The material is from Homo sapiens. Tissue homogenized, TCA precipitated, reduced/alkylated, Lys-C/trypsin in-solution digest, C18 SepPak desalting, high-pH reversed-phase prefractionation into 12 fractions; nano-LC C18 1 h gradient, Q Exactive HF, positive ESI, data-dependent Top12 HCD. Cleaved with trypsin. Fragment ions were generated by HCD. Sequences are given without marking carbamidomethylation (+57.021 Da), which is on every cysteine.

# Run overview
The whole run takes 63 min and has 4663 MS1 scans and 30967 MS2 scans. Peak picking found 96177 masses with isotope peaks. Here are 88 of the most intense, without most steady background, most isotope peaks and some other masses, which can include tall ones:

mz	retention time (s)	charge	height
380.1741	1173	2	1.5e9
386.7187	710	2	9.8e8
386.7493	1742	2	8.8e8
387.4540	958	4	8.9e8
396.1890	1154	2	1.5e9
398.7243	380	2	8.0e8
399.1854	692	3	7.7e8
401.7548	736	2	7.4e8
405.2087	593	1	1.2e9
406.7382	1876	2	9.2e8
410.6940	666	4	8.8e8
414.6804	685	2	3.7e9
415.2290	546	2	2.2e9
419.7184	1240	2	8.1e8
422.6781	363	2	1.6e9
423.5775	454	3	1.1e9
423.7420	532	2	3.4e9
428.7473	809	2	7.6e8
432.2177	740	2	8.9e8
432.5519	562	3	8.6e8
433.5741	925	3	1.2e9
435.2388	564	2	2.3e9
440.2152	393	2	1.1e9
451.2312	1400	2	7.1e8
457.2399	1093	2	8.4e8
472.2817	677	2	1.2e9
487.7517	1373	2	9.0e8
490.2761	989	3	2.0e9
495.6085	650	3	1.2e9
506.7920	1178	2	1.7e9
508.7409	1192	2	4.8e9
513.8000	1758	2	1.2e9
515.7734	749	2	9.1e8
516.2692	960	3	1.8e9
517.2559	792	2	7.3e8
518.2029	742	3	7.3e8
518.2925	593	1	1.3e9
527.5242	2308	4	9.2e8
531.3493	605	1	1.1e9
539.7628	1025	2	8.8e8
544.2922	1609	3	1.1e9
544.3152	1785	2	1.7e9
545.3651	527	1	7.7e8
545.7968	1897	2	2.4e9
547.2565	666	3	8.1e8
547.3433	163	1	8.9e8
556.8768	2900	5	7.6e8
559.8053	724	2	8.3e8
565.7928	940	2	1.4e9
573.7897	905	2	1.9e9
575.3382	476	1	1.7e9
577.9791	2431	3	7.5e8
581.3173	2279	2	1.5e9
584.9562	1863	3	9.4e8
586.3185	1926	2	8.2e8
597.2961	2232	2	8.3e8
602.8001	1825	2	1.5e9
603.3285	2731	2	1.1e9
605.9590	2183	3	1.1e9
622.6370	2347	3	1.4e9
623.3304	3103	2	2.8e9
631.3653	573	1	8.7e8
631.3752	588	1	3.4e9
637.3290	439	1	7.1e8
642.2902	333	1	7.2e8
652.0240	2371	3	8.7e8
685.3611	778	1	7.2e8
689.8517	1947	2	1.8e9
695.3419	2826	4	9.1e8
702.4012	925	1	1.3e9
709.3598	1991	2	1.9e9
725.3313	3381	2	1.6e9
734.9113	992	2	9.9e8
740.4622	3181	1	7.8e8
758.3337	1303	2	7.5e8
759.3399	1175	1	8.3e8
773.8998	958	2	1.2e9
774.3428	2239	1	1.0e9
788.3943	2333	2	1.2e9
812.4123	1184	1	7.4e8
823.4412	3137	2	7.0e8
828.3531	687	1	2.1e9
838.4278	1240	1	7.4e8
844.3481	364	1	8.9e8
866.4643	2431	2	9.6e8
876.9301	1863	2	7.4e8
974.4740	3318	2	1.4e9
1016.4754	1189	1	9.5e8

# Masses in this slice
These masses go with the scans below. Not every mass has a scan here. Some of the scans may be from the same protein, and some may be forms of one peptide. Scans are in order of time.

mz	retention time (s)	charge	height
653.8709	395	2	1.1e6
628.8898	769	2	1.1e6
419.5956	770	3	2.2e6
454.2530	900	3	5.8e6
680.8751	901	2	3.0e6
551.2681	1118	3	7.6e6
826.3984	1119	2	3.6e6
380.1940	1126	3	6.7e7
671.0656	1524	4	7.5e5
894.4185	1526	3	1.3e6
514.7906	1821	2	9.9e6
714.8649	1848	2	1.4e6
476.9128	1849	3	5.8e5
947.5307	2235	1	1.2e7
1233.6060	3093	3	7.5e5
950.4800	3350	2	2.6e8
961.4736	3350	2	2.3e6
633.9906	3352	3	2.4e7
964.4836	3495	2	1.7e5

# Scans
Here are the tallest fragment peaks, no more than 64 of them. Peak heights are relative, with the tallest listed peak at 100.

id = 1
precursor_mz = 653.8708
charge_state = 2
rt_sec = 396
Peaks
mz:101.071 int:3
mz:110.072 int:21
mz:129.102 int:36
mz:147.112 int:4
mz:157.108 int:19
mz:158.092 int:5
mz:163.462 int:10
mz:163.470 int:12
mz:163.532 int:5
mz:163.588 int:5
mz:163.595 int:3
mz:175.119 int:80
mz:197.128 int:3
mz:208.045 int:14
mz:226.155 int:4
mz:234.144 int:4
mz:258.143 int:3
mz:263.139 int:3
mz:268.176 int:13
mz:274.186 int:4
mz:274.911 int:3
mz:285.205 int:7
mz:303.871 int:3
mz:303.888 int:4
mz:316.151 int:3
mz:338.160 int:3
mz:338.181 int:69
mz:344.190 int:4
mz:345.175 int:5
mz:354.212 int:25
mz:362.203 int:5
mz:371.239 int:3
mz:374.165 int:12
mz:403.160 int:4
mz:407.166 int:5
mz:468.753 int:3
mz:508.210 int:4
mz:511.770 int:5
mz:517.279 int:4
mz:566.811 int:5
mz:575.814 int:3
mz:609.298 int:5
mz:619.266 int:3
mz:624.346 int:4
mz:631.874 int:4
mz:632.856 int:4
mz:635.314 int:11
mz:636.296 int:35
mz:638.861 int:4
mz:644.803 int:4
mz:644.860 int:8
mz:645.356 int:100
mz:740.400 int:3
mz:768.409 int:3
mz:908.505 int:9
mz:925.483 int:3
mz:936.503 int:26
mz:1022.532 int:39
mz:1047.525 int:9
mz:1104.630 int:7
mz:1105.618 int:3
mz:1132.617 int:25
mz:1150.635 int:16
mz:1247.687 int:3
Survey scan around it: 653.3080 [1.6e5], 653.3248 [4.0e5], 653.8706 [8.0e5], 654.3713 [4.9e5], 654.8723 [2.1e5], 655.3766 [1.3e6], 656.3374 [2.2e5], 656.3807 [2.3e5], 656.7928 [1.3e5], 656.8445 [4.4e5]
Interpretation: RKPNAGGSPAPVR
How sure: 99%
Labelled peaks: y1-H2O (157.108); y1-NH3 (158.092); y1 (175.119); PV internal (197.128); KP internal (226.155); b2-NH3 (268.176); y2 (274.186); b2 (285.205); y3-NH3 (354.212); y3 (371.239); b10 2+ (468.753); y11 2+ (511.770); b11 2+ (517.279); b12 2+ (566.811); y12 2+ (575.814); precursor-H2O 2+ (644.860); precursor-NH3 2+ (645.356); y8 (740.400); b8 (768.409); a10 (908.505); y10 (925.483); b10 (936.503); y11 (1022.532); a12 (1104.630); b12 (1132.617); y12 (1150.635)

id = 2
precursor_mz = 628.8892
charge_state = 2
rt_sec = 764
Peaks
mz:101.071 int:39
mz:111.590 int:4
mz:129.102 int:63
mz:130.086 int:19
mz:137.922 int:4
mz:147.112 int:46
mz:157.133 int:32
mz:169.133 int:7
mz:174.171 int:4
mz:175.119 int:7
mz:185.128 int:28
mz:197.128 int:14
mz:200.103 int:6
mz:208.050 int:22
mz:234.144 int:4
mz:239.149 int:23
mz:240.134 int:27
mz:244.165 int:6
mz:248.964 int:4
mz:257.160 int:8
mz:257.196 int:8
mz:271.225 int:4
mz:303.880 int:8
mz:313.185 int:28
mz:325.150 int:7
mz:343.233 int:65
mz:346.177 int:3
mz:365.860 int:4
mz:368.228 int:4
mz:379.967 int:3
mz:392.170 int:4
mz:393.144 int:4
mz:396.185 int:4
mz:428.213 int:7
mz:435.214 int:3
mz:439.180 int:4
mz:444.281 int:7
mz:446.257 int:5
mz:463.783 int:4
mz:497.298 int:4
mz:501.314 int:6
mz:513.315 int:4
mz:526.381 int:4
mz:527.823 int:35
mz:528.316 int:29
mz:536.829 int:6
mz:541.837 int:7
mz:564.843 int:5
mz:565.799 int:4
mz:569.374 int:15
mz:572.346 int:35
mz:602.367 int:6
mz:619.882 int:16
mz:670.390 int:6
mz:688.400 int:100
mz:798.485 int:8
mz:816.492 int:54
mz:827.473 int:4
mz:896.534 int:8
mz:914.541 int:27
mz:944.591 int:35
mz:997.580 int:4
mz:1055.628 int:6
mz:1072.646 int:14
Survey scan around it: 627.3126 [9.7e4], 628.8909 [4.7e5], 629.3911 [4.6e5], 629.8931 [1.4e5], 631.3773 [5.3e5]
Interpretation: LAQKKPFTPVK
How sure: 99%
Labelled peaks: Imm-Q (101.071); y1-H2O (129.102); y1-NH3 (130.086); y1 (147.112); a2 (157.133); PV-CO internal (169.133); b2 (185.128); PV internal (197.128); AQ internal (200.103); QK internal (257.160); KK internal (257.196); b3 (313.185); y3 (343.233); PFT internal (346.177); y4 (444.281); b9-H2O 2+ (497.298); KKPF internal (501.314); y9-H2O 2+ (527.823); y9-NH3 2+ (528.316); y9 2+ (536.829); b5 (569.374); y10 2+ (572.346); precursor-H2O 2+ (619.882); y6-H2O (670.390); y6 (688.400); y7-H2O (798.485); y7 (816.492); b8-H2O (896.534); b8 (914.541); y8 (944.591); y9-NH3 (1055.628); y9 (1072.646)

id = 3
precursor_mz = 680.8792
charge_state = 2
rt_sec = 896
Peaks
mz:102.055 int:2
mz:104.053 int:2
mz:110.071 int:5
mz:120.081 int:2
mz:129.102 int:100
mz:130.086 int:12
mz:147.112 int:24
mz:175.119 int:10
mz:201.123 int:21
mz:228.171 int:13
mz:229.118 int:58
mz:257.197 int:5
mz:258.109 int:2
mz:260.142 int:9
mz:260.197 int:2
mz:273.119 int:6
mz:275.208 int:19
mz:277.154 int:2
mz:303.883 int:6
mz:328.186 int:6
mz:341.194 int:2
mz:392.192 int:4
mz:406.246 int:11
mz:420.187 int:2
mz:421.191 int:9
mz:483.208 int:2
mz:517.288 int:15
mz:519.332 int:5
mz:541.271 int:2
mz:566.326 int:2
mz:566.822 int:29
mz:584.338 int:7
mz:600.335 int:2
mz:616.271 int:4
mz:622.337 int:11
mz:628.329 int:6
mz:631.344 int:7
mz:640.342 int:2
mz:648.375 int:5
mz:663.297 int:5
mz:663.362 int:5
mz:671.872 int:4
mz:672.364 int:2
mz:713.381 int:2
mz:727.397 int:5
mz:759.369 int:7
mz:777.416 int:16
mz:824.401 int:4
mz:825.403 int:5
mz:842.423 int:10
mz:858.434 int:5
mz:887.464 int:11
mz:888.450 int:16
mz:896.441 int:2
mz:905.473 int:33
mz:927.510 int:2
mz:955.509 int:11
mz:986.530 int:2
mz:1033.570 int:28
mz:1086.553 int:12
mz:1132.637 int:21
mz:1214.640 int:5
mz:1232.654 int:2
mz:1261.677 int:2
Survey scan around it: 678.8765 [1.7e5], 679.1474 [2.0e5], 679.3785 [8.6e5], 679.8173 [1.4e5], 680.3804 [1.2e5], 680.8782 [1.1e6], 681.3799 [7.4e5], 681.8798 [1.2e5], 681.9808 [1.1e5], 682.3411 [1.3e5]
Interpretation: VEVKQEEIMKK
How sure: 99%
Labelled peaks: Imm-E (102.055); Imm-M (104.053); y1-H2O (129.102); y1-NH3 (130.086); y1 (147.112); a2 (201.123); VK internal (228.171); b2 (229.118); y2-H2O (257.197); QE internal (258.109); MK internal (260.142); y2 (275.208); b3 (328.186); y3 (406.246); y8 2+ (517.288); y4 (519.332); b5-H2O (566.326); y9 2+ (566.822); b5 (584.338); y10-H2O 2+ (622.337); y10 2+ (631.344); y5 (648.375); precursor-H2O 2+ (671.872); precursor-NH3 2+ (672.364); b6 (713.381); y6 (777.416); b7-NH3 (825.403); b7 (842.423); y7-H2O (887.464); y7-NH3 (888.450); y7 (905.473); a8 (927.510); b8 (955.509); y8 (1033.570); b9 (1086.553); y9 (1132.637); b10 (1214.640); y10 (1261.677)

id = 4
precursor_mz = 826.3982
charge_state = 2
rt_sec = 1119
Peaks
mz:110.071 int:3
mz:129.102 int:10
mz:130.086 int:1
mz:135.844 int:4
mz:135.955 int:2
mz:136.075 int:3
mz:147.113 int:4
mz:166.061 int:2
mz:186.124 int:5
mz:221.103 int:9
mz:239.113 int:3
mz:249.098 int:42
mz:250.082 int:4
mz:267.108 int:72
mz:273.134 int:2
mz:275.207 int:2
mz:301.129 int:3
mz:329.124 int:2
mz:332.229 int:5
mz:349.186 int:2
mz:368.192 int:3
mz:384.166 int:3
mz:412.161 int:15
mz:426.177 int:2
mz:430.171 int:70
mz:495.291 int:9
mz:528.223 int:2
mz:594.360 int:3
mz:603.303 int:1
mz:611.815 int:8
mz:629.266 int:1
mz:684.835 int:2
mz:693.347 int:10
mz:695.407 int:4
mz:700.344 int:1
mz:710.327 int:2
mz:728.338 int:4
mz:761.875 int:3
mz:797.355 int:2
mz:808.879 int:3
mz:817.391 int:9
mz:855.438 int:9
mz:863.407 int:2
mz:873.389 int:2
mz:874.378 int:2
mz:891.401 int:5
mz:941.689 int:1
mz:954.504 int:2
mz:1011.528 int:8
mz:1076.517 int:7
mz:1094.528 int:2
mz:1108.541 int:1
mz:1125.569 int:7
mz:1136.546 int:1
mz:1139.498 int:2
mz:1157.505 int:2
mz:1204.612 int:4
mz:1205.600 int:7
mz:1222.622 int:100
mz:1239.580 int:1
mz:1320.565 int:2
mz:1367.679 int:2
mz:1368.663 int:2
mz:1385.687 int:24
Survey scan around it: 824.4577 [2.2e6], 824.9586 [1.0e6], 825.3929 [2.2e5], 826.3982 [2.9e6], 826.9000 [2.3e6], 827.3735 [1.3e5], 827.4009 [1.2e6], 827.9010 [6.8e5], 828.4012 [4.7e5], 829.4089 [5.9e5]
Interpretation: EHYPNGVCTVYGKK
How sure: 99%
Labelled peaks: Imm-H (110.071); y1-H2O (129.102); y1-NH3 (130.086); Imm-Y (136.075); y1 (147.113); GK internal (186.124); a2 (239.113); b2-H2O (249.098); b2 (267.108); HY-CO internal (273.134); y2 (275.207); HY internal (301.129); y3 (332.229); YGK internal (349.186); PNGV internal (368.192); b3-H2O (412.161); b3 (430.171); y4 (495.291); PNGVC internal (528.223); y5 (594.360); y11-NH3 2+ (603.303); y11 2+ (611.815); PNGVCT internal (629.266); y12-NH3 2+ (684.835); y12 2+ (693.347); y6 (695.407); y13 2+ (761.875); b7 (797.355); precursor-H2O 2+ (817.391); y7 (855.438); y8 (954.504); y9 (1011.528); y10-NH3 (1108.541); y10 (1125.569); b10-H2O (1139.498); b10 (1157.505); y11-H2O (1204.612); y11-NH3 (1205.600); y11 (1222.622); b11 (1320.565); y12-H2O (1367.679); y12-NH3 (1368.663); y12 (1385.687)

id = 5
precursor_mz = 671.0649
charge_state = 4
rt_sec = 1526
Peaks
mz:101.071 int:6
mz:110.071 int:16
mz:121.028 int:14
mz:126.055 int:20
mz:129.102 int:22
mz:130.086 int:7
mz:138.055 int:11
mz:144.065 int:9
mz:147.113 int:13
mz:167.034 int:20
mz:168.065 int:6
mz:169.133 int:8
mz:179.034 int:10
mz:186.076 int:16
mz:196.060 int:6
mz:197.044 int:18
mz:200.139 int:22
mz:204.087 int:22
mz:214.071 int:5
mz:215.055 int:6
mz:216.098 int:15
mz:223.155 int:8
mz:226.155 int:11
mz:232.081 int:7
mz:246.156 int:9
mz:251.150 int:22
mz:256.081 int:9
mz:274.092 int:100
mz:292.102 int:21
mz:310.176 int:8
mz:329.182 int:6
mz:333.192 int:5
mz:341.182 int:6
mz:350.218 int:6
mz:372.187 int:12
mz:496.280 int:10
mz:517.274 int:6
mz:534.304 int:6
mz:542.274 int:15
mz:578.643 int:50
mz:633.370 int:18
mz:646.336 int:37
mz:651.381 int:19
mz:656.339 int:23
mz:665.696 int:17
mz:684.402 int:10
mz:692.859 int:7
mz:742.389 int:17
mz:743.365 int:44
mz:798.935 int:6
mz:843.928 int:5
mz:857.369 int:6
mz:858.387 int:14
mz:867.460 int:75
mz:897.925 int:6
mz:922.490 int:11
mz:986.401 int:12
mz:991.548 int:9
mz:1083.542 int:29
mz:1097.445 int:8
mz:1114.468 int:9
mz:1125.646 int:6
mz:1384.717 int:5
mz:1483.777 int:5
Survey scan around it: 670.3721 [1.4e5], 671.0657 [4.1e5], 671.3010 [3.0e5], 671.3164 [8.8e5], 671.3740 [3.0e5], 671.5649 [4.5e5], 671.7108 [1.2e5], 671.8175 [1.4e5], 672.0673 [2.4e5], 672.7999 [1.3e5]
Interpretation: HLVTTVPKDPEAAEAR plus O-linked sugar of composition HexNAc1Hex1NeuAc2 (+947.323 Da), site not determined
How sure: 90%
Labelled peaks: Imm-H (110.071); HexNAc fragment oxonium (138.055); HexNAc fragment oxonium (144.065); HexNAc-2H2O oxonium (168.065); HexNAc-H2O oxonium (186.076); HexNAc oxonium (204.087); a2 (223.155); PK internal (226.155); y2 (246.156); b2 (251.150); NeuAc-H2O oxonium (274.092); NeuAc oxonium (292.102); PKD internal (341.182); b3 (350.218); y7 2+ (372.187); b9 2+ (496.280); y5 (517.274); b5-H2O (534.304); y10 2+ (542.274); Y0 3+ (578.643); b6-H2O (633.370); Y1 3+ (646.336); b6 (651.381); y13 2+ (692.859); y14 2+ (742.389); y7 (743.365); y15 2+ (798.935); y8 (858.387); Y0 2+ (867.460); b9 (991.548); y10 (1083.542); y13 (1384.717); y14 (1483.777)

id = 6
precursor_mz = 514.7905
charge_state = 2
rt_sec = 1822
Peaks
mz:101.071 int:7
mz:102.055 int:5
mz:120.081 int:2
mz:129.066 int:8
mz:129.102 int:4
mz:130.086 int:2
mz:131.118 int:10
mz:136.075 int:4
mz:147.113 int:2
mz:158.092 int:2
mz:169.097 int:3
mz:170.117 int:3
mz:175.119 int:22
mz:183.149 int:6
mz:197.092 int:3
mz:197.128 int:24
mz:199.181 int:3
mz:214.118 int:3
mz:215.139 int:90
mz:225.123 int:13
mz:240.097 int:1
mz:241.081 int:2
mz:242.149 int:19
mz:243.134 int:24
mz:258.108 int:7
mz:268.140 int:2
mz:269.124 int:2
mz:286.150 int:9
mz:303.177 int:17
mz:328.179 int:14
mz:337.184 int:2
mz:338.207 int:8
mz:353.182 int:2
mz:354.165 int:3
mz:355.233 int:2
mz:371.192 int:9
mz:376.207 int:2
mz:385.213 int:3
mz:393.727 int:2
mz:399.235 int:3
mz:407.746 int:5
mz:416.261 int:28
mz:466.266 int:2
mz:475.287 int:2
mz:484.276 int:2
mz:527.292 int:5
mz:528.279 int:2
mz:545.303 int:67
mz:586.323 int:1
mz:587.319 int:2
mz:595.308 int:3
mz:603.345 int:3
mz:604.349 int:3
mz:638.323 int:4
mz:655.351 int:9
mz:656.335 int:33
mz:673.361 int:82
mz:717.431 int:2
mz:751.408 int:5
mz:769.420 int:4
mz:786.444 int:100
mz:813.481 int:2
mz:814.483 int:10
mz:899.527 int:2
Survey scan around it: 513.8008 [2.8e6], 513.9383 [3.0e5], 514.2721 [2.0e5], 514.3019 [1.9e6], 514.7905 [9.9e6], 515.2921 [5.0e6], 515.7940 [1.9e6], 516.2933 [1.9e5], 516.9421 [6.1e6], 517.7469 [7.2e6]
Interpretation: EILQEIQR
How sure: 65%
Could also be: ELIQEIQR - 35%
The I/L forms fit the peaks equally well.
Labelled peaks (best match): Imm-Q (101.071); a1 (102.055); y1-NH3 (158.092); y1 (175.119); a2 (215.139); b2-H2O (225.123); QE-H2O internal (240.097); LQ internal (242.149); b2 (243.134); QE internal (258.108); y2-NH3 (286.150); y2 (303.177); y5-H2O 2+ (328.179); y5 2+ (337.184); b3-H2O (338.207); LQE-H2O internal (353.182); ILQ internal (355.233); LQE internal (371.192); y6-NH3 2+ (385.213); y6 2+ (393.727); y3-NH3 (399.235); y3 (416.261); b4-H2O (466.266); b4 (484.276); y4-H2O (527.292); y4-NH3 (528.279); y4 (545.303); b5-H2O (595.308); y5-H2O (655.351); y5-NH3 (656.335); y5 (673.361); y6-NH3 (769.420); y6 (786.444); y7 (899.527)

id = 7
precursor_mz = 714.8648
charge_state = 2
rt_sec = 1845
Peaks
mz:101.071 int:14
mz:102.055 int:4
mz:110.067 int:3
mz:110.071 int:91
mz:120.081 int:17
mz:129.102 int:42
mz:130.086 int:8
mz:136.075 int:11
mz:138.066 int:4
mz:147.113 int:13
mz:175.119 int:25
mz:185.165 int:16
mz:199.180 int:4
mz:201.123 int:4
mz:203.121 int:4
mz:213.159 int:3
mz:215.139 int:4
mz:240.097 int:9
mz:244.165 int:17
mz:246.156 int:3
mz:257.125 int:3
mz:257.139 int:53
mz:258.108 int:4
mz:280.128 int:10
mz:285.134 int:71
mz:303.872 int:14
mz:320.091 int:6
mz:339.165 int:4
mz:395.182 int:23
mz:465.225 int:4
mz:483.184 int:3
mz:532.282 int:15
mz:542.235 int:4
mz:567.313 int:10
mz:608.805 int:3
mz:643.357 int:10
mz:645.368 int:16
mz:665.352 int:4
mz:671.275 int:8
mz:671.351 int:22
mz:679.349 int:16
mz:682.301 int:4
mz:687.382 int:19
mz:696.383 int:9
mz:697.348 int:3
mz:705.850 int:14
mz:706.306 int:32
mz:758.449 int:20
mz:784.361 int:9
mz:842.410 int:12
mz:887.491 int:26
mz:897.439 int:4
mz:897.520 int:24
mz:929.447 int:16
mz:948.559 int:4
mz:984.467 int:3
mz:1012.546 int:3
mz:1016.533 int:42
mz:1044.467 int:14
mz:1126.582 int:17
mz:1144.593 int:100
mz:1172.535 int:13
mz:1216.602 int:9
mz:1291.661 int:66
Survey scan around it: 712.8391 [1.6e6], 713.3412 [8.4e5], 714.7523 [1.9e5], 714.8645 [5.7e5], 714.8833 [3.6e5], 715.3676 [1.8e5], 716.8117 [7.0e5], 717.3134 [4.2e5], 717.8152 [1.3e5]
Interpretation: HFQEELLSQAAR
How sure: 99%
Labelled peaks: Imm-Q (101.071); Imm-E (102.055); Imm-H (110.071); Imm-F (120.081); y1 (175.119); LS internal (201.123); QE-H2O internal (240.097); y2 (246.156); a2 (257.139); QE internal (258.108); b2 (285.134); b3-H2O (395.182); y5 (532.282); b4 (542.235); y6 (645.368); b5 (671.275); y7 (758.449); b6 (784.361); y8 (887.491); b7 (897.439); b8 (984.467); y9 (1016.533); y10-H2O (1126.582); y10 (1144.593); y11 (1291.661)

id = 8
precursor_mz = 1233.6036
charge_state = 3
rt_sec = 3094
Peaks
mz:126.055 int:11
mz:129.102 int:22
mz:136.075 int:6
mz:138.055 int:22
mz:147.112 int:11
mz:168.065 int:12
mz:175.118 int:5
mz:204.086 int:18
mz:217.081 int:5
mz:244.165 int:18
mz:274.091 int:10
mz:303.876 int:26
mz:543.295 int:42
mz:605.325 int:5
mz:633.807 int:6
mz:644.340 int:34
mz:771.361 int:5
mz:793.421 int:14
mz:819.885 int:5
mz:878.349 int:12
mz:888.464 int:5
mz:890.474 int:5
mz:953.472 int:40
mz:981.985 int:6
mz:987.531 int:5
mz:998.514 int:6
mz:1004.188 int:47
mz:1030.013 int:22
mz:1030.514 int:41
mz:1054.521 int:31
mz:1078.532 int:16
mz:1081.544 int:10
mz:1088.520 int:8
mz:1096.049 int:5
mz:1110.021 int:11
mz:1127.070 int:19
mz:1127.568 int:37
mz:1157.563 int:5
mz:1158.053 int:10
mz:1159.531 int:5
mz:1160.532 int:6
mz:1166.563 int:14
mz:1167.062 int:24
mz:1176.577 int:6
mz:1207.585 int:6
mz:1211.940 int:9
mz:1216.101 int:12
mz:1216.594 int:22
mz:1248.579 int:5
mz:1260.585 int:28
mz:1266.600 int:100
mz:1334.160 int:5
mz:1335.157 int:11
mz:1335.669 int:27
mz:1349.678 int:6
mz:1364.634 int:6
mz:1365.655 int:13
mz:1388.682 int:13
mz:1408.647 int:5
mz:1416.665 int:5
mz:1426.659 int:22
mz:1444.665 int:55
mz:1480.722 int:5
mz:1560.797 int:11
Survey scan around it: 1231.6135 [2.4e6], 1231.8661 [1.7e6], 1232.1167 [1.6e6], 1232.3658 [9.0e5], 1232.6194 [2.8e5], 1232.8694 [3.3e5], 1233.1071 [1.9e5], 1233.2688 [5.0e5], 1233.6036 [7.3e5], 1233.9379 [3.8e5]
Interpretation: TPPEPRPSPEGDPSPPPPPMSALVPDTPPDTPPAMK at M+2
How sure: 90%
Labelled peaks: y1-H2O (129.102); y1 (147.112); DT internal (217.081); y5 (543.295); y12 2+ (633.807); y6 (644.340); b15 2+ (771.361); b16 2+ (819.885); y9 (953.472); y20 2+ (1030.013); y20 2+ iso1 (1030.514); y10 (1054.521); y21 2+ (1078.532); b10 (1088.520); b22 2+ (1110.021); y22 2+ (1127.070); y22 2+ iso1 (1127.568); b23-H2O 2+ (1157.563); b23-NH3 2+ (1158.053); b23 2+ (1166.563); b23 2+ iso1 (1167.062); b24-NH3 2+ (1207.585); b24 2+ (1216.101); b24 2+ iso1 (1216.594); y12-H2O (1248.579); b12 (1260.585); y12 (1266.600); y13 (1365.655); a14 (1416.665); b14-H2O (1426.659); b14 (1444.665)

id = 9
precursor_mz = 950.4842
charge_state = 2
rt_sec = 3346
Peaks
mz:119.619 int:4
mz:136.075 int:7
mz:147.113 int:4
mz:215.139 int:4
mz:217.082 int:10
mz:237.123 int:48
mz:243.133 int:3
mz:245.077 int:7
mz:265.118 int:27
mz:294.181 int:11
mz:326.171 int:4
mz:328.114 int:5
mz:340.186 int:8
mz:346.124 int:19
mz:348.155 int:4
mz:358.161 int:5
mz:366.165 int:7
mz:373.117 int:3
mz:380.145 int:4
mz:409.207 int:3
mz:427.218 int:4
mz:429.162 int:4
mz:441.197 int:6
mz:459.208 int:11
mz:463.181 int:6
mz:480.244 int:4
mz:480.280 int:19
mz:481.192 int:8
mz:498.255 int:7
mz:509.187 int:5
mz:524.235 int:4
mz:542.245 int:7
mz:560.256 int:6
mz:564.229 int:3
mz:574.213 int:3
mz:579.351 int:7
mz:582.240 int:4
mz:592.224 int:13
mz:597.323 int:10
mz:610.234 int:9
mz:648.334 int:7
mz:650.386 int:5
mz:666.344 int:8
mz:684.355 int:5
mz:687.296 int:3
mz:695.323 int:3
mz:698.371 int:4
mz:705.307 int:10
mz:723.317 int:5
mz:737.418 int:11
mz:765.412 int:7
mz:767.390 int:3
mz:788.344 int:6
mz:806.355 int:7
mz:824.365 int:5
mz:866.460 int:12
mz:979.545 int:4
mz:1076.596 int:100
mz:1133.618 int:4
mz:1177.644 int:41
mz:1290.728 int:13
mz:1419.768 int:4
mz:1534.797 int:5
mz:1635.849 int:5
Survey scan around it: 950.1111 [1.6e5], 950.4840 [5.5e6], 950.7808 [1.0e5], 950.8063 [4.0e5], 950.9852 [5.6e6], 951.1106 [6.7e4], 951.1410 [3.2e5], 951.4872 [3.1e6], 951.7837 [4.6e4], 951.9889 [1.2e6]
Interpretation: TYTDELTPIESAVSVFK
How sure: 99%
Labelled peaks: Imm-Y (136.075); y1 (147.113); LT internal (215.139); TD internal (217.082); a2 (237.123); EL internal (243.133); DE internal (245.077); b2 (265.118); y2 (294.181); TDE-H2O internal (328.114); PIE internal (340.186); TDE internal (346.124); b3-H2O (348.155); DEL internal (358.161); b3 (366.165); YTD internal (380.145); PIES internal (427.218); TDEL internal (459.208); b4-H2O (463.181); y4 (480.280); b4 (481.192); PIESA internal (498.255); YTDE internal (509.187); y5 (579.351); a5 (582.240); b5-H2O (592.224); PIESAV internal (597.323); b5 (610.234); y6 (650.386); a6 (695.323); b6-H2O (705.307); b6 (723.317); y7 (737.418); b7-H2O (806.355); b7 (824.365); y8 (866.460); y9 (979.545); y10 (1076.596); y11 (1177.644); y12 (1290.728); y13 (1419.768); y14 (1534.797); y15 (1635.849)

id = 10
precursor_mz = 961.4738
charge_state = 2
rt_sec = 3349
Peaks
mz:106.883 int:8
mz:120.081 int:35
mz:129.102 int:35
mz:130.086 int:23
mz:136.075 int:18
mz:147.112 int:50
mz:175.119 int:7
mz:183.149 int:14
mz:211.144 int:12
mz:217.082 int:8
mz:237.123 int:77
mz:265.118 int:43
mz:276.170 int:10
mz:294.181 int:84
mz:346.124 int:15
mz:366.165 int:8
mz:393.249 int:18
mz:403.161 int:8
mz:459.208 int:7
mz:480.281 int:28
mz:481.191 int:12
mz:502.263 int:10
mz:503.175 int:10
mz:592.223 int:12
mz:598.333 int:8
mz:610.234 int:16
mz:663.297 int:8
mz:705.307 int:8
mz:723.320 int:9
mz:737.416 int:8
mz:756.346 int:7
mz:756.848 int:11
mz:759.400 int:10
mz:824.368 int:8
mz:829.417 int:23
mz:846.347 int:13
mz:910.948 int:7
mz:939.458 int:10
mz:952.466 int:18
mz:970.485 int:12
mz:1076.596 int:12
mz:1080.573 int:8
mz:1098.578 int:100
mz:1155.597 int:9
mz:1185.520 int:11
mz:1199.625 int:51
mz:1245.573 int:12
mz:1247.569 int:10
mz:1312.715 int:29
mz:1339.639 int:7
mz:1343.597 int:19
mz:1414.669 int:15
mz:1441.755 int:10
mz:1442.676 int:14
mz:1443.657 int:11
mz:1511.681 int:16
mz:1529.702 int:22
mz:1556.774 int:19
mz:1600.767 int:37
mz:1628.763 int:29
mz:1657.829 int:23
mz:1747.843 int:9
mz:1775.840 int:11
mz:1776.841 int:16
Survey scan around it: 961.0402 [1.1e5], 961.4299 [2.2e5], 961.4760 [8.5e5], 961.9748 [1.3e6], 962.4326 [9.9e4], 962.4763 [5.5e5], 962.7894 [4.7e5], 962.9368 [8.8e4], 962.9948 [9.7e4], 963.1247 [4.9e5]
Compared with scan 9, the neutral mass is about 21.98 Da heavier. Shared peaks include that scan's b4, b5, b6, b7, y1, y2, y4 and y7. Shifted by that mass: that scan's y10 to 1098.578, y11 to 1199.625, y12 to 1312.715, y13 to 1441.755, y14 to 1556.774.
Interpretation: TYTDELTPIESAVSVFK with a sodium ion in place of a proton (+21.982 Da); the site is not settled
How sure: 90%
Labelled peaks: Imm-F (120.081); y1-H2O (129.102); y1-NH3 (130.086); Imm-Y (136.075); y1 (147.112); PI-CO internal (183.149); PI internal (211.144); TD internal (217.082); a2 (237.123); b2 (265.118); y2-H2O (276.170); y2 (294.181); TDE internal (346.124); b3 (366.165); y3 (393.249); TDEL internal (459.208); y4 (480.281); b4 (481.191); b5-H2O (592.223); b5 (610.234); b6-H2O (705.307); b6 (723.320); y7 (737.416); b7 (824.368); y15 2+ (829.417); y16 2+ (910.948); precursor-H2O 2+ (952.466); y10-H2O (1080.573); y10 (1098.578); b10 (1185.520); y11 (1199.625); y12 (1312.715); b12 (1343.597); y13 (1441.755); b14-H2O (1511.681); b14 (1529.702); y14 (1556.774); a15 (1600.767); b15 (1628.763); y15 (1657.829); a16 (1747.843); b16 (1775.840); b16 iso1 (1776.841)

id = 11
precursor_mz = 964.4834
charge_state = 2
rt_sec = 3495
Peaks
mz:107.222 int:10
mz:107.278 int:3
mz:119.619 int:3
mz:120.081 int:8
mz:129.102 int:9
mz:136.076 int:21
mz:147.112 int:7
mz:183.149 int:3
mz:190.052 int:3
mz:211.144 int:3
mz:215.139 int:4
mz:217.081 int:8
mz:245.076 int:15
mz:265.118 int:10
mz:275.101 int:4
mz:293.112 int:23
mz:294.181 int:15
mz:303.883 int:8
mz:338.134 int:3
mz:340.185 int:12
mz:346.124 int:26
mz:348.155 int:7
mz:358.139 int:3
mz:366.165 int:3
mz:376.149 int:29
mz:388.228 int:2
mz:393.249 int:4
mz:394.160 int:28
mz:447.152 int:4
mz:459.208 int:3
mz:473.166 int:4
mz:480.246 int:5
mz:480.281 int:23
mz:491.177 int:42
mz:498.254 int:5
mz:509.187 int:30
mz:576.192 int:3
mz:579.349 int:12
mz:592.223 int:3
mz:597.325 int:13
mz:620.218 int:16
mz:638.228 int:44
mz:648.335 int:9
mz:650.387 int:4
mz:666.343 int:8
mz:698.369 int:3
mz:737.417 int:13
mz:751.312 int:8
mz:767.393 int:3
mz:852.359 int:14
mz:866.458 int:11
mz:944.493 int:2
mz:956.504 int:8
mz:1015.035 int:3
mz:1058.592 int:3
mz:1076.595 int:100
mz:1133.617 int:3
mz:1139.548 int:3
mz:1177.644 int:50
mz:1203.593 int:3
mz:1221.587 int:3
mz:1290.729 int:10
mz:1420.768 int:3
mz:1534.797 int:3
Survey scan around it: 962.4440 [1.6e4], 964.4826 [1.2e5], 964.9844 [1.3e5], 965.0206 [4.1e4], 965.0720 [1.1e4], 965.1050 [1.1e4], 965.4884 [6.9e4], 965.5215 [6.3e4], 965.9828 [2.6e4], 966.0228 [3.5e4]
Compared with scan 9, the neutral mass is about 28.00 Da heavier. The peaks in common include that scan's y5, y6, y7, y8, y10, y11, y12 and y14. Moved by the same mass: scan 9's b2 to 293.112, b3 to 394.160, b4 to 509.187, b5 to 638.228, b6 to 751.312.
Interpretation: (+27.99)-TYTDELTPIESAVSVFK
How sure: 90%
Labelled peaks: Imm-F (120.081); y1-H2O (129.102); Imm-Y (136.076); y1 (147.112); PI-CO internal (183.149); PI internal (211.144); LT internal (215.139); TD internal (217.081); DE internal (245.076); a2 (265.118); b2-H2O (275.101); b2 (293.112); y2 (294.181); PIE internal (340.185); TDE internal (346.124); a3 (366.165); b3-H2O (376.149); y3 (393.249); b3 (394.160); TDEL internal (459.208); y4 (480.281); b4-H2O (491.177); PIESA internal (498.254); b4 (509.187); y5 (579.349); PIESAV internal (597.325); b5-H2O (620.218); b5 (638.228); y6 (650.387); y7 (737.417); b6 (751.312); b7 (852.359); y8 (866.458); y10-H2O (1058.592); y10 (1076.595); y11 (1177.644); y12 (1290.729); y14 (1534.797)

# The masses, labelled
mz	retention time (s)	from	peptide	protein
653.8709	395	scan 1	RKPNAGGSPAPVR	MAP7D1
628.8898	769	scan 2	LAQKKPFTPVK	FARSA
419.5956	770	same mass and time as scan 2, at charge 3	LAQKKPFTPVK	FARSA
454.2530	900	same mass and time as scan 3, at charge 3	VEVKQEEIMKK	CAVIN4
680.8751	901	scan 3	VEVKQEEIMKK	CAVIN4
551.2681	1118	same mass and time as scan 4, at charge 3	EHYPNGVCTVYGKK	CAPZA2
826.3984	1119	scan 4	EHYPNGVCTVYGKK	CAPZA2
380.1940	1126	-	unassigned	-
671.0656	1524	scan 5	HLVTTVPKDPEAAEAR, carrying O-linked sugar of composition HexNAc1Hex1NeuAc2 (+947.323 Da) at an undetermined site	VCAN
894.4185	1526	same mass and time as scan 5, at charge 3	HLVTTVPKDPEAAEAR + O-linked sugar of composition HexNAc1Hex1NeuAc2 (+947.323 Da) (site open)	VCAN
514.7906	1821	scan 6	EILQEIQR (I or L uncertain)	DTNA (or a close relative)
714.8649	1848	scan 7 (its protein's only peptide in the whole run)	HFQEELLSQAAR	VPS13D (rests on one peptide)
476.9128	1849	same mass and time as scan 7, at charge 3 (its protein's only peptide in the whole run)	HFQEELLSQAAR	VPS13D (rests on one peptide)
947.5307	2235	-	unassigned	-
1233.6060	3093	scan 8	TPPEPRPSPEGDPSPPPPPMSALVPDTPPDTPPAMK at M+2	MAP7D1
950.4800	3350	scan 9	TYTDELTPIESAVSVFK	NDUFS3
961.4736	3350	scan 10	TYTDELTPIESAVSVFK and a sodium ion in place of a proton (+21.982 Da), position not fixed by the fragments	NDUFS3
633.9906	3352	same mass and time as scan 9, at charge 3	TYTDELTPIESAVSVFK	NDUFS3
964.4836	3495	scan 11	(+27.99)-TYTDELTPIESAVSVFK	NDUFS3

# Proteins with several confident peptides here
- Scans 1 and 8: 2 peptides of MAP7 domain-containing protein 1 (MAP7D1, Q3KQU3). These scans cover residues 21-56 and 392-404 of its 841 residues.